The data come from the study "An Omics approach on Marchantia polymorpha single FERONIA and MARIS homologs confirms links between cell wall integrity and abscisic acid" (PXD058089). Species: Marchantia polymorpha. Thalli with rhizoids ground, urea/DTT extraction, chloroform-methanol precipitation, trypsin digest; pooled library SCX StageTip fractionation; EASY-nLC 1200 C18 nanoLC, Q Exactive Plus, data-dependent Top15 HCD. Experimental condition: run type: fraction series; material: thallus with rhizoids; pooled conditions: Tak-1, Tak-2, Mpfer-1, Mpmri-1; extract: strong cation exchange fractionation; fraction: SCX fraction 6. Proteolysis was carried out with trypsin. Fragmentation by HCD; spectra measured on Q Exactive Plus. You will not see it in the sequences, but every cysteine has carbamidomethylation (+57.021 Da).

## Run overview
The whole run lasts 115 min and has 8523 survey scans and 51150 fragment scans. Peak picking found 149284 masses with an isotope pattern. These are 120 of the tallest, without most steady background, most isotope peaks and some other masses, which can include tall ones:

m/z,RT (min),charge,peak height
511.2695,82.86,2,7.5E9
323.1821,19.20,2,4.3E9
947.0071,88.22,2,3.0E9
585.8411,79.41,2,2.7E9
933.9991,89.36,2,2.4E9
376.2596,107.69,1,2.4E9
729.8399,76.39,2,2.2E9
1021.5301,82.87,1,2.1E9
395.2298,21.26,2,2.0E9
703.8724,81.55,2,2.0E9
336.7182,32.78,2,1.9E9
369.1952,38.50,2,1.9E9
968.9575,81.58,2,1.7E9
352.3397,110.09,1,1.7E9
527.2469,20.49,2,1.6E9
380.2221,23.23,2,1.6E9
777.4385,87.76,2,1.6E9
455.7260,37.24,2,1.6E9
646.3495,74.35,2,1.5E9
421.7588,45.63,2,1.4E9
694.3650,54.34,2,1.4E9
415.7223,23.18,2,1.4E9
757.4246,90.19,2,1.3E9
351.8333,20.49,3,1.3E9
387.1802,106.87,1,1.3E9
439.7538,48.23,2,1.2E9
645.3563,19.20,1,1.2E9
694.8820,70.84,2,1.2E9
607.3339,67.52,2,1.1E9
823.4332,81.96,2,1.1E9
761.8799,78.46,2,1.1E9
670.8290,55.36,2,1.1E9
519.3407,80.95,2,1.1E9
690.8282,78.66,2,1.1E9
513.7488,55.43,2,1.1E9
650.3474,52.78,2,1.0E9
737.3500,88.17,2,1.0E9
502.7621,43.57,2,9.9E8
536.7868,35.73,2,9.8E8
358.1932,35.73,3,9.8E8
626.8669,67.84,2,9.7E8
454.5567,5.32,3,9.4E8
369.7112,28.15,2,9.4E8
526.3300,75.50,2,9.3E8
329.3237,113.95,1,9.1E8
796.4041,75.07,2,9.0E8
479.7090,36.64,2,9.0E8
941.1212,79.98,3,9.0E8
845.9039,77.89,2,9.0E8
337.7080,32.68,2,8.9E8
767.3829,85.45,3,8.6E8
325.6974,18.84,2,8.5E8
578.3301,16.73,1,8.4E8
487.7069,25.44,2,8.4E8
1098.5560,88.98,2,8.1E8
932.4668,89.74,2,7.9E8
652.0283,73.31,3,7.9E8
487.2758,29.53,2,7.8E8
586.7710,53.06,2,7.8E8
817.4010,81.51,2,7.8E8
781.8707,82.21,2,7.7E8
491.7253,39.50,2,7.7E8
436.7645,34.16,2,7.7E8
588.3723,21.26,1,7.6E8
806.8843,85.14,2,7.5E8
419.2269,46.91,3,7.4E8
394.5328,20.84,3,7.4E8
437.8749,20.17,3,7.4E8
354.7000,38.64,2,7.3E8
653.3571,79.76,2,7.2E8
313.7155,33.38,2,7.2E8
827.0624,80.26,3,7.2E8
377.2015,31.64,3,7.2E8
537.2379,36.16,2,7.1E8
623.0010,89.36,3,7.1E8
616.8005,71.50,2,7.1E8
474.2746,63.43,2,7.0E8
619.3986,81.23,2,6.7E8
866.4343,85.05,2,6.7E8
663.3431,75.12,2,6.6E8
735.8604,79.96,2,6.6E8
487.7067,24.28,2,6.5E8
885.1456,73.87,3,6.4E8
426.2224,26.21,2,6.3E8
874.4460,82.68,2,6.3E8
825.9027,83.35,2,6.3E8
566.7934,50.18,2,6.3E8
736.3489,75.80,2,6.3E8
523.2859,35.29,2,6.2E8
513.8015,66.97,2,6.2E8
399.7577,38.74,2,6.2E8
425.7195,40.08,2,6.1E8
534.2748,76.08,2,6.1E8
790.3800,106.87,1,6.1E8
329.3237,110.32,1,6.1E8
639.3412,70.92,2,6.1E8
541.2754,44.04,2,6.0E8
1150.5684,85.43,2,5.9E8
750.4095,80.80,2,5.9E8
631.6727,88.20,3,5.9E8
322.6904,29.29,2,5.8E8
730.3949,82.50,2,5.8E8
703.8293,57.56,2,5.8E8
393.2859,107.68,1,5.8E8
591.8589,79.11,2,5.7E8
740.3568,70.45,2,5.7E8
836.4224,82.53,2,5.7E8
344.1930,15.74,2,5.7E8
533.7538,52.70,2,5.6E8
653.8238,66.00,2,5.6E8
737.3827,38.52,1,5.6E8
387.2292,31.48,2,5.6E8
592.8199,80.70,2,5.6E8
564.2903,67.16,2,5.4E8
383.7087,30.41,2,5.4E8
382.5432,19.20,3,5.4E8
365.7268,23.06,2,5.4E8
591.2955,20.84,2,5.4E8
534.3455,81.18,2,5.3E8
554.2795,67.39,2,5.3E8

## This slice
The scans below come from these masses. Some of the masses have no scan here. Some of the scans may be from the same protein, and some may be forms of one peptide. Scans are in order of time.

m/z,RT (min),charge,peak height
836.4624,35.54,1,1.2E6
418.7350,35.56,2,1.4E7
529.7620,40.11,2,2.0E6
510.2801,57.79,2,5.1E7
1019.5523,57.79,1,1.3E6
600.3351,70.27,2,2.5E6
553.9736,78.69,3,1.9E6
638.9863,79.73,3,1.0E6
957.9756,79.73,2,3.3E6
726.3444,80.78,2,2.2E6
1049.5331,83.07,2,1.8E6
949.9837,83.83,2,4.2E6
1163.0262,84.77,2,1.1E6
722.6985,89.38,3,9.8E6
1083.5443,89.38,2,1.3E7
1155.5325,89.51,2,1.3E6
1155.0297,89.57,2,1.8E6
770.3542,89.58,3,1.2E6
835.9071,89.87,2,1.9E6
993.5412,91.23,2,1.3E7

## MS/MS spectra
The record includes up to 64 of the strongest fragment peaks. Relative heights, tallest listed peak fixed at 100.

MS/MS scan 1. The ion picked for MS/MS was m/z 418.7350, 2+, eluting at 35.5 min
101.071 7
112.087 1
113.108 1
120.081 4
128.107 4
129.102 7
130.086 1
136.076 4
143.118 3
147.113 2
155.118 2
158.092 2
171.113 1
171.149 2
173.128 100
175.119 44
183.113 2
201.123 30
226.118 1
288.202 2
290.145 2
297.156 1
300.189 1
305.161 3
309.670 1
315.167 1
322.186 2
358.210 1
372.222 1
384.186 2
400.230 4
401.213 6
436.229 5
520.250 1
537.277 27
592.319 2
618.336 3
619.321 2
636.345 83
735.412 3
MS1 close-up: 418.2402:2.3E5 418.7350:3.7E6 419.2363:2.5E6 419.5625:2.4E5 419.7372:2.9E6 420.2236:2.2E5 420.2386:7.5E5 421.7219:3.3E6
Rank 1: TVVTNFR, probability 99%
Protein: Coatomer subunit gamma (AXG93_2839s1150, A0A176VDS9)
Fragment assignments: 112.087 -> imm. R-NH3, 120.081 -> imm. F, 158.092 -> y1-NH3, 173.128 -> a2, 175.119 -> y1, 183.113 -> b2-H2O, 201.123 -> b2, 297.156 -> int. VTN-H2O, 300.189 -> b3, 305.161 -> y2-NH3, 309.670 -> y5-H2O²⁺, 315.167 -> int. VTN, 322.186 -> y2, 436.229 -> y3, 520.250 -> y4-NH3, 537.277 -> y4, 618.336 -> y5-H2O, 619.321 -> y5-NH3, 636.345 -> y5, 735.412 -> y6

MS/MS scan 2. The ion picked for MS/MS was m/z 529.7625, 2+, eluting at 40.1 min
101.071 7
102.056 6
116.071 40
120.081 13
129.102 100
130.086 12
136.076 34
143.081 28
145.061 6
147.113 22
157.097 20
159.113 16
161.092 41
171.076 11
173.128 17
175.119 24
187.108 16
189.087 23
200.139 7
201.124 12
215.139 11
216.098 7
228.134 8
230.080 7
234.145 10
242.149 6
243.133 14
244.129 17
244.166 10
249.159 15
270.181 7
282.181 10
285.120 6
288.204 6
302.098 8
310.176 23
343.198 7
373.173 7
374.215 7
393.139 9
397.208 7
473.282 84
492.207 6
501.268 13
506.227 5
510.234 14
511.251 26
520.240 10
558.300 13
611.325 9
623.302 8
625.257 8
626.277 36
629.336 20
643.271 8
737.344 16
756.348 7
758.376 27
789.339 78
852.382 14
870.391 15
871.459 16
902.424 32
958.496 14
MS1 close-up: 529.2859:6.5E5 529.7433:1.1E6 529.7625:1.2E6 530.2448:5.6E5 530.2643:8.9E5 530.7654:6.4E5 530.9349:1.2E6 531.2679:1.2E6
Rank 1: GVIYDNYSK, probability 99%
Protein: AMP-dependent synthetase/ligase domain-containing protein (Mp_4g19160, A0AAF6BBH7)
Fragment assignments: 129.102 -> a2, 130.086 -> y1-NH3, 136.076 -> imm. Y, 147.113 -> y1, 157.097 -> b2, 234.145 -> y2, 270.181 -> b3, 393.139 -> int. YDN, 397.208 -> y3, 506.227 -> int. IYDN, 511.251 -> y4, 626.277 -> y5, 789.339 -> y6, 902.424 -> y7

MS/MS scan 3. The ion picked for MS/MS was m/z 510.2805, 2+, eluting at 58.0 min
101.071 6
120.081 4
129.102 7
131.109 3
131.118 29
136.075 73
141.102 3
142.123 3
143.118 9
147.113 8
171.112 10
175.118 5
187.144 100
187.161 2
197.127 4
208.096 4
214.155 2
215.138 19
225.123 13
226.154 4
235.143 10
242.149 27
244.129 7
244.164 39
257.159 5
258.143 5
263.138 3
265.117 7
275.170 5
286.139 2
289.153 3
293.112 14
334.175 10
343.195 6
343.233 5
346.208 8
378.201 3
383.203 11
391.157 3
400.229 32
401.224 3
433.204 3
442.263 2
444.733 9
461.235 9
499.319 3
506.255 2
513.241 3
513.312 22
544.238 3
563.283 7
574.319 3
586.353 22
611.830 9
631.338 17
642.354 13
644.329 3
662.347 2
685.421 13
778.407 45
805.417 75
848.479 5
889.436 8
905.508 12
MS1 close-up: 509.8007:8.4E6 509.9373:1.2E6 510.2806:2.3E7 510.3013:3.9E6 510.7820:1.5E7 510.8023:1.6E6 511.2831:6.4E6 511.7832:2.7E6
Rank 1: LQFGIDAQK, probability 99%
Protein: Coatomer subunit gamma (AXG93_2839s1150, A0A176VDS9)
Fragment assignments: 101.071 -> imm. Q, 120.081 -> imm. F, 129.102 -> y1-H2O, 147.113 -> y1, 214.155 -> a2, 225.123 -> b2-NH3, 242.149 -> b2, 257.159 -> y2-H2O, 258.143 -> y2-NH3, 275.170 -> y2, 286.139 -> int. GID, 346.208 -> y3, 433.204 -> int. FGID, 444.733 -> y8-H2O²⁺, 461.235 -> y4, 574.319 -> y5, 631.338 -> y6, 778.407 -> y7, 889.436 -> y8-NH3
Likely interfering peptide: LGYVSGVVPK/2 at m/z 509.80, with 171.112 -> b2, 244.164 -> y2, 334.175 -> b3, 343.233 -> y3, 499.319 -> y5, 586.353 -> y6, 685.421 -> y7, 848.479 -> y8, 905.508 -> y9

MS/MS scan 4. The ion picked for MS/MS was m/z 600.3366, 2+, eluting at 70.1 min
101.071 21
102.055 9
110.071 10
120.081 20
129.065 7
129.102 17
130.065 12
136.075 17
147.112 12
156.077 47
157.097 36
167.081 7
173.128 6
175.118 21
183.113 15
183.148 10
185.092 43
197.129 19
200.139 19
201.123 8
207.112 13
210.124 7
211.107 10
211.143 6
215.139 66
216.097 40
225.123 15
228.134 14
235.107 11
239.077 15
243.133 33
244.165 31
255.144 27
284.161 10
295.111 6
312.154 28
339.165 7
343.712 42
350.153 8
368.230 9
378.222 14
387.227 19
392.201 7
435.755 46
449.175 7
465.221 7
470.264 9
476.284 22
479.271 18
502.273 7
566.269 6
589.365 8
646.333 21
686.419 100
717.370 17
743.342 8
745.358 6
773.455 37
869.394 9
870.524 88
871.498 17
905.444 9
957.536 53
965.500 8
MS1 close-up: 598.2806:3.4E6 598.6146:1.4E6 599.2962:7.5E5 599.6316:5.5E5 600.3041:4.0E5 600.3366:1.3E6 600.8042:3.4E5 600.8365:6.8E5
Rank 1: ELSPSPLSTLR, probability 99%
Protein: Uncharacterized protein (AXG93_3893s1390, A0A176WAH8)
Fragment assignments: 102.055 -> a1, 157.097 -> int. SP-CO, 167.081 -> int. SP-H2O, 173.128 -> int. LS-CO, 175.118 -> y1, 183.113 -> int. LS-H2O, 183.148 -> int. PL-CO, 185.092 -> int. SP, 201.123 -> int. LS, 211.143 -> int. PL, 215.139 -> a2, 225.123 -> b2-H2O, 243.133 -> b2, 312.154 -> b3-H2O, 343.712 -> y6²⁺, 378.222 -> y7-H2O²⁺, 387.227 -> y7²⁺, 435.755 -> y8²⁺, 470.264 -> y9-H2O²⁺, 476.284 -> y4, 479.271 -> y9²⁺, 589.365 -> y5, 686.419 -> y6, 773.455 -> y7, 957.536 -> y9

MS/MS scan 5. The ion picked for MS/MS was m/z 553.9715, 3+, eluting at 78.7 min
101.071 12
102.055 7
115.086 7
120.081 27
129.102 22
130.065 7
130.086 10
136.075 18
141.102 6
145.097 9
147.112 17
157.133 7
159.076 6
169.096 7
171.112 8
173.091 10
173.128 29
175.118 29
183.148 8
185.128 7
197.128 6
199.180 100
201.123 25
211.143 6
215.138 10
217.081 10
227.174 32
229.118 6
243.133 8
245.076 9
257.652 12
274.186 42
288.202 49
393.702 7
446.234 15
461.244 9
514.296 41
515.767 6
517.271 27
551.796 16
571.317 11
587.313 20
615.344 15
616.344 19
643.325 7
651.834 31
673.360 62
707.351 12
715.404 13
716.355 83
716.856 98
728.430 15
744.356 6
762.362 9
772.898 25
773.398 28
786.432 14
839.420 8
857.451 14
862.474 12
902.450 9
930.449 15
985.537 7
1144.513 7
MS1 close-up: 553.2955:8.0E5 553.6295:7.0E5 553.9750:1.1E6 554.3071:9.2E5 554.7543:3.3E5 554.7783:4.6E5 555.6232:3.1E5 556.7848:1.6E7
Rank 1: unidentified

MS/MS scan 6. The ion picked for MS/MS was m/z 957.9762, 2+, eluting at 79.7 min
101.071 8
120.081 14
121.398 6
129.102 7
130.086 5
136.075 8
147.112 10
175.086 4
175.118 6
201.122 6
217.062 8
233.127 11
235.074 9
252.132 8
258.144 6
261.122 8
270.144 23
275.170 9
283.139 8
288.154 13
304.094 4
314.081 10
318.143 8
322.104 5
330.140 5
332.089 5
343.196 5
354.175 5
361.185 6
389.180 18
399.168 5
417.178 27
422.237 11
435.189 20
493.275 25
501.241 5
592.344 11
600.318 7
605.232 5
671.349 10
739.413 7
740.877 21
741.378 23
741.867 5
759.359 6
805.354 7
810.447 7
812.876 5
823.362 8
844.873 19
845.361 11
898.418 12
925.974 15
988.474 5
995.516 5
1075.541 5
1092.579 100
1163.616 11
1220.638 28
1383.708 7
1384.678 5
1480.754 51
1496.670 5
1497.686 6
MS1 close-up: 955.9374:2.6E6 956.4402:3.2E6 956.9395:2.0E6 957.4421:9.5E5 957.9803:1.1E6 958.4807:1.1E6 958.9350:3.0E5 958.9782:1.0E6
Rank 1: LSSM[Oxidation]PYGAPGQAFVAFQK, probability 99%
Protein: Coatomer subunit gamma (AXG93_2839s1150, A0A176VDS9)
Fragment assignments: 101.071 -> imm. Q, 120.081 -> imm. F, 129.102 -> y1-H2O, 130.086 -> y1-NH3, 136.075 -> imm. Y, 147.112 -> y1, 201.122 -> b2, 217.062 -> int. SM[Oxidation]-H2O, 233.127 -> int. PY-CO, 235.074 -> int. SM[Oxidation], 258.144 -> y2-NH3, 261.122 -> int. PY, 270.144 -> b3-H2O, 275.170 -> y2, 283.139 -> int. PGQ, 288.154 -> b3, 304.094 -> int. SSM[Oxidation]-H2O, 318.143 -> int. PYG, 322.104 -> int. SSM[Oxidation], 354.175 -> int. APGQ, 389.180 -> int. PYGA, 417.178 -> b4-H2O, 422.237 -> y3, 435.189 -> b4, 493.275 -> y4, 501.241 -> int. PGQAF, 592.344 -> y5, 739.413 -> y6, 740.877 -> y14²⁺, 741.378 -> y14²⁺+i, 759.359 -> b8-CH4SO, 805.354 -> b8-H2O, 810.447 -> y7, 823.362 -> b8, 925.974 -> prec-CH4SO²⁺, 1092.579 -> y10, 1163.616 -> y11, 1220.638 -> y12, 1383.708 -> y13, 1480.754 -> y14

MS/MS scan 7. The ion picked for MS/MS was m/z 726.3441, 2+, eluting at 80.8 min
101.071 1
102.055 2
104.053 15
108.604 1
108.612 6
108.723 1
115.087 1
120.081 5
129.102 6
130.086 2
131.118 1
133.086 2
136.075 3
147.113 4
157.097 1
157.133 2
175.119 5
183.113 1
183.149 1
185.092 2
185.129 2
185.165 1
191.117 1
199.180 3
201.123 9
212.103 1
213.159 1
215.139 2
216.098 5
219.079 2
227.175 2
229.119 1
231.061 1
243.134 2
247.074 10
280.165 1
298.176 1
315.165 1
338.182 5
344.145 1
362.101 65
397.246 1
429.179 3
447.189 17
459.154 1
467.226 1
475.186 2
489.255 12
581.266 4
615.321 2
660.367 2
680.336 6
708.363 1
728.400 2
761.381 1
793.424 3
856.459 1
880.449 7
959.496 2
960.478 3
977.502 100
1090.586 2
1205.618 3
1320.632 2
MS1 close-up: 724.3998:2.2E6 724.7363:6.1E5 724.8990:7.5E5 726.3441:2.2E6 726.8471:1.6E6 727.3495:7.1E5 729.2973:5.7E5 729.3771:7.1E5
Rank 1: MDDIPSLVNEYR, probability 99%
Protein: Uncharacterized protein (AXG93_3893s1390, A0A176WAH8)
Fragment assignments: 102.055 -> imm. E, 104.053 -> imm. M, 136.075 -> imm. Y, 157.097 -> int. PS-CO, 175.119 -> y1, 183.113 -> int. SL-H2O, 185.092 -> int. PS, 185.165 -> int. LV-CO, 201.123 -> int. SL, 213.159 -> int. LV, 219.079 -> a2, 229.119 -> int. DI, 231.061 -> int. DD, 247.074 -> b2, 280.165 -> int. IPS-H2O, 298.176 -> int. IPS, 338.182 -> y2, 344.145 -> int. DDI, 362.101 -> b3, 397.246 -> int. PSLV, 447.189 -> a4, 467.226 -> y3, 475.186 -> b4, 489.255 -> y8²⁺, 581.266 -> y4, 680.336 -> y5, 793.424 -> y6, 880.449 -> y7, 959.496 -> y8-H2O, 960.478 -> y8-NH3, 977.502 -> y8, 1090.586 -> y9, 1205.618 -> y10, 1320.632 -> y11

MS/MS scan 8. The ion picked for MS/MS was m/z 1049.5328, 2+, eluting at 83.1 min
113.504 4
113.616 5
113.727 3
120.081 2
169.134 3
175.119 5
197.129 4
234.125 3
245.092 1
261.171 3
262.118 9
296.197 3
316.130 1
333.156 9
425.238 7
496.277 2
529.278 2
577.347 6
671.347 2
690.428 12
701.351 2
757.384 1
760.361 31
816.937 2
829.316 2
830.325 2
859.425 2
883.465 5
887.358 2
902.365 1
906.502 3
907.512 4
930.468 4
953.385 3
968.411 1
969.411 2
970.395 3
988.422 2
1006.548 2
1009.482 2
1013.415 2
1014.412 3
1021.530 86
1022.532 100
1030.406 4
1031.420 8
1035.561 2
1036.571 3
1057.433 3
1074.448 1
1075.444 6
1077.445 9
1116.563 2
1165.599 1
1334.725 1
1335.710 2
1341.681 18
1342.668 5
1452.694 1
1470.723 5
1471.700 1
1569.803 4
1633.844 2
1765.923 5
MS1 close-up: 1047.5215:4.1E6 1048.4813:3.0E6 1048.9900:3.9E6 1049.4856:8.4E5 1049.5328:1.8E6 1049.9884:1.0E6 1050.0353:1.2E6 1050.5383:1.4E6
Rank 1: NFAPVVEPQSVAVPGSGEWK, probability 90%
Protein: AMP-dependent synthetase/ligase domain-containing protein (Mp_4g19160, A0AAF6BBH7)
Fragment assignments: 120.081 -> imm. F, 234.125 -> a2, 245.092 -> b2-NH3, 262.118 -> b2, 296.197 -> int. PVV, 316.130 -> b3-NH3, 333.156 -> b3, 425.238 -> int. PVVE, 529.278 -> b5, 671.347 -> y13²⁺, 757.384 -> b7, 760.361 -> y7, 859.425 -> y8, 883.465 -> y17²⁺, 930.468 -> y9, 1116.563 -> y11, 1341.681 -> y13, 1452.694 -> y14-H2O, 1470.723 -> y14, 1569.803 -> y15, 1765.923 -> y17

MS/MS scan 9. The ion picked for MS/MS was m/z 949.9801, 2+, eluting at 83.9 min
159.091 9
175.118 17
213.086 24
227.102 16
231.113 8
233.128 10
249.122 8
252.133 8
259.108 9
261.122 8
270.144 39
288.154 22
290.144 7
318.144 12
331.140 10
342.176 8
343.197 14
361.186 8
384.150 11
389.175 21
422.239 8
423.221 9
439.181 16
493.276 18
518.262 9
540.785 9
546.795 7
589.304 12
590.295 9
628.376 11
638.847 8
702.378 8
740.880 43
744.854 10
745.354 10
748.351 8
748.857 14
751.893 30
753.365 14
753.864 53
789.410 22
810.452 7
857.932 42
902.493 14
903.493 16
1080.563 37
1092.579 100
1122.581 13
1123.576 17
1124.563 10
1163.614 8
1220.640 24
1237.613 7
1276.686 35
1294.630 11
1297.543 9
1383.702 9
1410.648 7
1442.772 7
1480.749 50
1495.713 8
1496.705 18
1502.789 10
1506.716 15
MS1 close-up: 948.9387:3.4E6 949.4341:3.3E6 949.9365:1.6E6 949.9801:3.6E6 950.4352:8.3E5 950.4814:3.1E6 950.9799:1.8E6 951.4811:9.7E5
Compared with scan 6, this peptide measures about 15.99 Da lighter. Recurring here: scan 6's y4, y7, y10, y11, y12, y13, y14 and y14²⁺.
Rank 1: LSSMPYGAPGQAFVAFQK, probability 99%
Protein: Coatomer subunit gamma (AXG93_2839s1150, A0A176VDS9)
Fragment assignments: 270.144 -> b3-H2O, 288.154 -> b3, 318.144 -> int. PYG, 422.239 -> y3, 493.276 -> y4, 546.795 -> y10²⁺, 740.880 -> y14²⁺, 810.452 -> y7, 1092.579 -> y10, 1163.614 -> y11, 1220.640 -> y12, 1383.702 -> y13, 1480.749 -> y14
Likely interfering peptide: EFDPNGNGYLSLAEVDR/2 at m/z 948.44, with 175.118 -> y1, 290.144 -> y2, 702.378 -> y6, 789.410 -> y7, 902.493 -> y8, 1122.581 -> y10

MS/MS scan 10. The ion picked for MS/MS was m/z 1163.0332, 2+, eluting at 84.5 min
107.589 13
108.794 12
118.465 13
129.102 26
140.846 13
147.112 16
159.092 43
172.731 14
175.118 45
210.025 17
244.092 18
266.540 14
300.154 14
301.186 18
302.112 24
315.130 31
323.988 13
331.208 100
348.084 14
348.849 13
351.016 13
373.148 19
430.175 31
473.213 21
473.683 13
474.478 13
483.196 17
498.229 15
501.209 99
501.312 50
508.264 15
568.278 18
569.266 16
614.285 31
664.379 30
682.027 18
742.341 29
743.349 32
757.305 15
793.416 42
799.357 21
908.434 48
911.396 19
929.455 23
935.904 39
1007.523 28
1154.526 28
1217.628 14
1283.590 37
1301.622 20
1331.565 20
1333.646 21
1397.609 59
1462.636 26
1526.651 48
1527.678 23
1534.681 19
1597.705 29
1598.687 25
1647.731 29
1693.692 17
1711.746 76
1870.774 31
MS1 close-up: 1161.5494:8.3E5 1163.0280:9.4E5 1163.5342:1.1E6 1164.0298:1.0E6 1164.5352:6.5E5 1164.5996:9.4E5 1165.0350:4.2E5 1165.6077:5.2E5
Rank 1: GAWDAINAENEM[Oxidation]VDEYGIGVR, probability 90%
Protein: Coatomer subunit gamma (AXG93_2839s1150, A0A176VDS9)
Fragment assignments: 159.092 -> imm. W, 175.118 -> y1, 244.092 -> int. EN, 300.154 -> int. DAI, 302.112 -> int. WD, 315.130 -> int. NAE, 331.208 -> y3, 373.148 -> int. AWD, 430.175 -> b4, 473.213 -> a5, 483.196 -> b5-H2O, 501.209 -> b5, 501.312 -> y5, 569.266 -> y10-NH3²⁺, 614.285 -> b6, 664.379 -> y6, 793.416 -> y7, 799.357 -> y14²⁺, 908.434 -> y8, 911.396 -> b9-NH3, 1007.523 -> y9, 1154.526 -> prec-NH3²⁺, 1283.590 -> y11, 1397.609 -> y12, 1526.651 -> y13, 1597.705 -> y14, 1711.746 -> y15

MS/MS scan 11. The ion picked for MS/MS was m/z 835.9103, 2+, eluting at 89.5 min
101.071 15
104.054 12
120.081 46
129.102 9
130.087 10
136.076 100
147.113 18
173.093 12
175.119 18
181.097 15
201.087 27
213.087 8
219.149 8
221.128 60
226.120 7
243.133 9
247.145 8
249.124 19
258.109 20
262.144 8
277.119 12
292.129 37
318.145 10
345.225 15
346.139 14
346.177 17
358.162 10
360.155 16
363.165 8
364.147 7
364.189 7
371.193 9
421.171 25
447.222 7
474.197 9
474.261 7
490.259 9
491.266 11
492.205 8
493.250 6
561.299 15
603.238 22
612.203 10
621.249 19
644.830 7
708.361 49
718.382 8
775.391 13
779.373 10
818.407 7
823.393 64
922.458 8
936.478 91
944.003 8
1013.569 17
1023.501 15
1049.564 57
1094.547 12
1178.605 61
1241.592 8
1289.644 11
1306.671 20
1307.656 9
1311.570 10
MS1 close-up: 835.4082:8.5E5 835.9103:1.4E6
Rank 1: EAYQEILDFSEGLR via the M+1 peak, probability 99%
Protein: AMP-dependent synthetase/ligase domain-containing protein (Mp_4g19160, A0AAF6BBH7)
Fragment assignments: 101.071 -> imm. Q, 120.081 -> imm. F, 136.076 -> imm. Y, 173.093 -> a2, 175.119 -> y1, 201.087 -> b2, 243.133 -> int. EI, 258.109 -> int. QE, 292.129 -> int. YQ, 345.225 -> y3, 346.139 -> b3-H2O, 363.165 -> int. AYQ, 364.147 -> b3, 371.193 -> int. QEI, 421.171 -> int. YQE, 474.197 -> b4-H2O, 474.261 -> y4, 492.205 -> b4, 561.299 -> y5, 603.238 -> b5-H2O, 621.249 -> b5, 644.830 -> y11-H2O²⁺, 708.361 -> y6, 823.393 -> y7, 936.478 -> y8, 1049.564 -> y9, 1178.605 -> y10, 1289.644 -> y11-NH3, 1306.671 -> y11

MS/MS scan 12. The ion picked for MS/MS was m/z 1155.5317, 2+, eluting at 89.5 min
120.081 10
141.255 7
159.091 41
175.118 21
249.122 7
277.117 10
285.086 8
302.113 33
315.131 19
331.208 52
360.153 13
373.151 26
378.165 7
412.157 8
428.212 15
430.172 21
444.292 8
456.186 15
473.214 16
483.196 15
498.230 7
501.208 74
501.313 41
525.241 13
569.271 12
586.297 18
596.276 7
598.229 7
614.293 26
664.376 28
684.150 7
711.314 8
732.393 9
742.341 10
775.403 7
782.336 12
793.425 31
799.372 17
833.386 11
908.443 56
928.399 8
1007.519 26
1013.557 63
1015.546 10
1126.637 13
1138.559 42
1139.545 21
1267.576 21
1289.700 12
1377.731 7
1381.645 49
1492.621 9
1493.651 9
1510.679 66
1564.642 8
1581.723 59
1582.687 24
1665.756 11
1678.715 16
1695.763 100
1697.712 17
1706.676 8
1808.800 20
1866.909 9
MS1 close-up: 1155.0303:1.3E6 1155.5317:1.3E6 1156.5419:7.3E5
Rank 1: GAWDAINAENEMVDEYGIGVR via the M+1 peak, probability 99%
Protein: Coatomer subunit gamma (AXG93_2839s1150, A0A176VDS9)
Fragment assignments: 159.091 -> imm. W, 175.118 -> y1, 302.113 -> int. WD, 315.131 -> int. NAE, 331.208 -> y3, 373.151 -> int. AWD, 412.157 -> b4-H2O, 428.212 -> int. INAE, 430.172 -> b4, 444.292 -> y4, 473.214 -> a5, 483.196 -> b5-H2O, 501.208 -> b5, 501.313 -> y5, 586.297 -> a6, 596.276 -> b6-H2O, 614.293 -> b6, 664.376 -> y6, 711.314 -> b7-NH3, 775.403 -> y7-H2O, 782.336 -> b8-NH3, 793.425 -> y7, 799.372 -> b8, 908.443 -> y8, 1007.519 -> y9, 1138.559 -> y10, 1381.645 -> y12, 1493.651 -> y13-NH3, 1510.679 -> y13, 1581.723 -> y14, 1695.763 -> y15

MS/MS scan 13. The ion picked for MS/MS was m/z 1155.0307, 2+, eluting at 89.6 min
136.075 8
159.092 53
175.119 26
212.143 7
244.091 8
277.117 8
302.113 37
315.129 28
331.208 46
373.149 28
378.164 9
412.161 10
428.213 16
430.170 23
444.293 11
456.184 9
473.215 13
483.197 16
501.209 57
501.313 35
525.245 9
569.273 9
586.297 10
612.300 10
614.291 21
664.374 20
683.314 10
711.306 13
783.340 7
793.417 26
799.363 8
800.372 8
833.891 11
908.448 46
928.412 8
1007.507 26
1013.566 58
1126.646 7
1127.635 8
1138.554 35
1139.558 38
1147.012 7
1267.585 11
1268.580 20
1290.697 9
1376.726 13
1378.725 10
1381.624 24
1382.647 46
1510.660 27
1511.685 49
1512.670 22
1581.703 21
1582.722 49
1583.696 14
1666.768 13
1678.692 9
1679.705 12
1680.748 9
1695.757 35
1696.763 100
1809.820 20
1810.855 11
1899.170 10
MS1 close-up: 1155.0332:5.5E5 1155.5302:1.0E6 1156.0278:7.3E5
Compared with scan 10, this peptide measures about 16.01 Da lighter. The peaks in common include scan 10's b6, y1, y3, y5, y6, y7, y8 and y9. Moved by the same mass: scan 10's y11 to 1267.585, y12 to 1381.624, y13 to 1510.660, y14 to 1581.703, y15 to 1695.757.
Rank 1: GAWDAINAENEMVDEYGIGVR, probability 99%
Protein: Coatomer subunit gamma (AXG93_2839s1150, A0A176VDS9)
Fragment assignments: 136.075 -> imm. Y, 159.092 -> imm. W, 175.119 -> y1, 244.091 -> int. EN, 302.113 -> int. WD, 315.129 -> int. NAE, 331.208 -> y3, 373.149 -> int. AWD, 412.161 -> b4-H2O, 428.213 -> int. INAE, 430.170 -> b4, 444.293 -> y4, 473.215 -> a5, 483.197 -> b5-H2O, 501.209 -> b5, 501.313 -> y5, 586.297 -> a6, 614.291 -> b6, 664.374 -> y6, 711.306 -> b7-NH3, 793.417 -> y7, 799.363 -> b8, 908.448 -> y8, 928.412 -> b9, 1007.507 -> y9, 1138.554 -> y10, 1139.558 -> y10+i, 1267.585 -> y11, 1381.624 -> y12, 1510.660 -> y13, 1581.703 -> y14, 1695.757 -> y15

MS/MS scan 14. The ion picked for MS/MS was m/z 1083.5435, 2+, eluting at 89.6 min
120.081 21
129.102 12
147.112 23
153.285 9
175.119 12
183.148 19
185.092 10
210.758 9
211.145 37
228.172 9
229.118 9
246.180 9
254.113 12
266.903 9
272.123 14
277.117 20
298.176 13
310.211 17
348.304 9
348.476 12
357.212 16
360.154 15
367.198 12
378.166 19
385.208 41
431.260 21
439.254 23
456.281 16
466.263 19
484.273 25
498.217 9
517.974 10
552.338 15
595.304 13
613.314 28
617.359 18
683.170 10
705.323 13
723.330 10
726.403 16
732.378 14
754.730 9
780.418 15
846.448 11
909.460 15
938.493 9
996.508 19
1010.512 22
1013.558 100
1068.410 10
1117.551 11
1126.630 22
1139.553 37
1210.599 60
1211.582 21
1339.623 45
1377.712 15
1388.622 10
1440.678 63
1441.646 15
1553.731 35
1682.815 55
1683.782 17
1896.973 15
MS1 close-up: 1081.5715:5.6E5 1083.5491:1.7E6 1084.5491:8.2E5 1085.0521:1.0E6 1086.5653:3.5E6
Rank 1: SSPLVELTEAETEYSVNAVK, probability 99%
Protein: Coatomer subunit gamma (AXG93_2839s1150, A0A176VDS9)
Fragment assignments: 129.102 -> y1-H2O, 147.112 -> y1, 183.148 -> int. PL-CO, 185.092 -> int. SP, 211.145 -> int. PL, 228.172 -> y2-H2O, 229.118 -> int. VE, 246.180 -> y2, 254.113 -> b3-H2O, 272.123 -> b3, 298.176 -> int. SPL, 310.211 -> int. PLV, 357.212 -> a4, 367.198 -> b4-H2O, 385.208 -> b4, 431.260 -> y4, 439.254 -> int. PLVE, 456.281 -> a5, 466.263 -> b5-H2O, 484.273 -> b5, 552.338 -> int. PLVEL, 595.304 -> b6-H2O, 613.314 -> b6, 617.359 -> y6, 726.403 -> b7, 780.418 -> y7, 909.460 -> y8, 996.508 -> y18²⁺, 1010.512 -> y9, 1139.553 -> y10, 1210.599 -> y11, 1339.623 -> y12, 1440.678 -> y13, 1682.815 -> y15

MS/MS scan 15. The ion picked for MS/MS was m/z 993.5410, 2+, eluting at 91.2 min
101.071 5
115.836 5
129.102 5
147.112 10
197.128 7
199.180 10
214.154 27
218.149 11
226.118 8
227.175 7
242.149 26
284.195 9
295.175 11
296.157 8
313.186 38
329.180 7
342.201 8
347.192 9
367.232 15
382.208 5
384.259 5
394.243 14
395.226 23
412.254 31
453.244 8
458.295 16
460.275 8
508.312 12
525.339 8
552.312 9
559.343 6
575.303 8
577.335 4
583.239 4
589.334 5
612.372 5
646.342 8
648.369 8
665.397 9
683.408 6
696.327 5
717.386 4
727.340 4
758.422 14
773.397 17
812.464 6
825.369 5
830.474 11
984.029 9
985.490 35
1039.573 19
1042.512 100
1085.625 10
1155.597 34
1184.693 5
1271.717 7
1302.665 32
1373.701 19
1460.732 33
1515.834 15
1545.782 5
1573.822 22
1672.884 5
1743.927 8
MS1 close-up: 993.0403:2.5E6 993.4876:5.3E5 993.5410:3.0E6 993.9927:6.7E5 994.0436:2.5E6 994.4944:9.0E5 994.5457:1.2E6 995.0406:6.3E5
Rank 1: QIAVLSAFLGPNQADIEAK via the M+1 peak, probability 90%
Protein: Plant heme peroxidase family profile domain-containing protein (AXG93_154s1120, A0A176VI51)
Fragment assignments: 101.071 -> a1, 129.102 -> y1-H2O, 147.112 -> y1, 214.154 -> a2, 218.149 -> y2, 242.149 -> b2, 284.195 -> int. IAV, 295.175 -> b3-H2O, 296.157 -> b3-NH3, 313.186 -> b3, 329.180 -> y3-H2O, 347.192 -> y3, 382.208 -> int. LGPN, 384.259 -> a4, 394.243 -> b4-H2O, 395.226 -> b4-NH3, 412.254 -> b4, 460.275 -> y4, 508.312 -> b5-NH3, 525.339 -> b5, 575.303 -> y5, 612.372 -> b6, 646.342 -> y6, 665.397 -> b7-H2O, 683.408 -> b7, 812.464 -> b8-H2O, 830.474 -> b8, 984.029 -> prec-H2O²⁺, 985.490 -> y9, 1042.512 -> y10, 1155.597 -> y11, 1302.665 -> y12, 1373.701 -> y13, 1460.732 -> y14, 1573.822 -> y15, 1672.884 -> y16, 1743.927 -> y17

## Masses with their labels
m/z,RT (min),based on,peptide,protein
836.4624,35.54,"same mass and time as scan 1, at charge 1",TVVTNFR,Coatomer subunit gamma (A0A176VDS9)
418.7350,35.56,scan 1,TVVTNFR,Coatomer subunit gamma (A0A176VDS9)
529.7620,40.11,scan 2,GVIYDNYSK,AMP-dependent synthetase/ligase domain-containing protein (A0AAF6BBH7)
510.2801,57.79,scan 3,LQFGIDAQK,Coatomer subunit gamma (A0A176VDS9)
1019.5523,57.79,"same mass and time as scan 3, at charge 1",LQFGIDAQK,Coatomer subunit gamma (A0A176VDS9)
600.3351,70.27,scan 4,ELSPSPLSTLR,Uncharacterized protein (A0A176WAH8)
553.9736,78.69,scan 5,unassigned,-
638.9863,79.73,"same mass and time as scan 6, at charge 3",LSSM[Oxidation]PYGAPGQAFVAFQK,Coatomer subunit gamma (A0A176VDS9)
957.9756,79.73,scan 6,LSSM[Oxidation]PYGAPGQAFVAFQK,Coatomer subunit gamma (A0A176VDS9)
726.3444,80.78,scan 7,MDDIPSLVNEYR,Uncharacterized protein (A0A176WAH8)
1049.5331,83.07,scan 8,NFAPVVEPQSVAVPGSGEWK,AMP-dependent synthetase/ligase domain-containing protein (A0AAF6BBH7)
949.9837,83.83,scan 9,LSSMPYGAPGQAFVAFQK,Coatomer subunit gamma (A0A176VDS9)
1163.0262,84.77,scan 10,GAWDAINAENEM[Oxidation]VDEYGIGVR,Coatomer subunit gamma (A0A176VDS9)
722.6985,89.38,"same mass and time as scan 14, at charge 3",SSPLVELTEAETEYSVNAVK,Coatomer subunit gamma (A0A176VDS9)
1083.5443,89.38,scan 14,SSPLVELTEAETEYSVNAVK,Coatomer subunit gamma (A0A176VDS9)
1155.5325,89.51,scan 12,GAWDAINAENEMVDEYGIGVR via the M+1 peak,Coatomer subunit gamma (A0A176VDS9)
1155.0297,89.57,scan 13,GAWDAINAENEMVDEYGIGVR,Coatomer subunit gamma (A0A176VDS9)
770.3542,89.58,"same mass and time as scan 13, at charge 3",GAWDAINAENEMVDEYGIGVR,Coatomer subunit gamma (A0A176VDS9)
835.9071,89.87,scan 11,EAYQEILDFSEGLR via the M+1 peak,AMP-dependent synthetase/ligase domain-containing protein (A0AAF6BBH7)
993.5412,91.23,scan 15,QIAVLSAFLGPNQADIEAK via the M+1 peak,Plant heme peroxidase family profile domain-containing protein (A0A176VI51)

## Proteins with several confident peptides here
- Scans 1, 3, 6, 9, 10, 12, 13 and 14: 5 peptides of Coatomer subunit gamma (AXG93_2839s1150, A0A176VDS9). These scans cover residues 646-665, 710-727, 780-807 and 857-865 of its 891 residues.
- Scans 2, 8 and 11: 3 peptides of AMP-dependent synthetase/ligase domain-containing protein (Mp_4g19160, A0AAF6BBH7). These scans cover residues 88-107, 141-154 and 740-748 of its 758 residues.
- Scans 4 and 7: 2 peptides of Uncharacterized protein (AXG93_3893s1390, A0A176WAH8). These scans cover residues 368-378 and 495-506 of its 529 residues.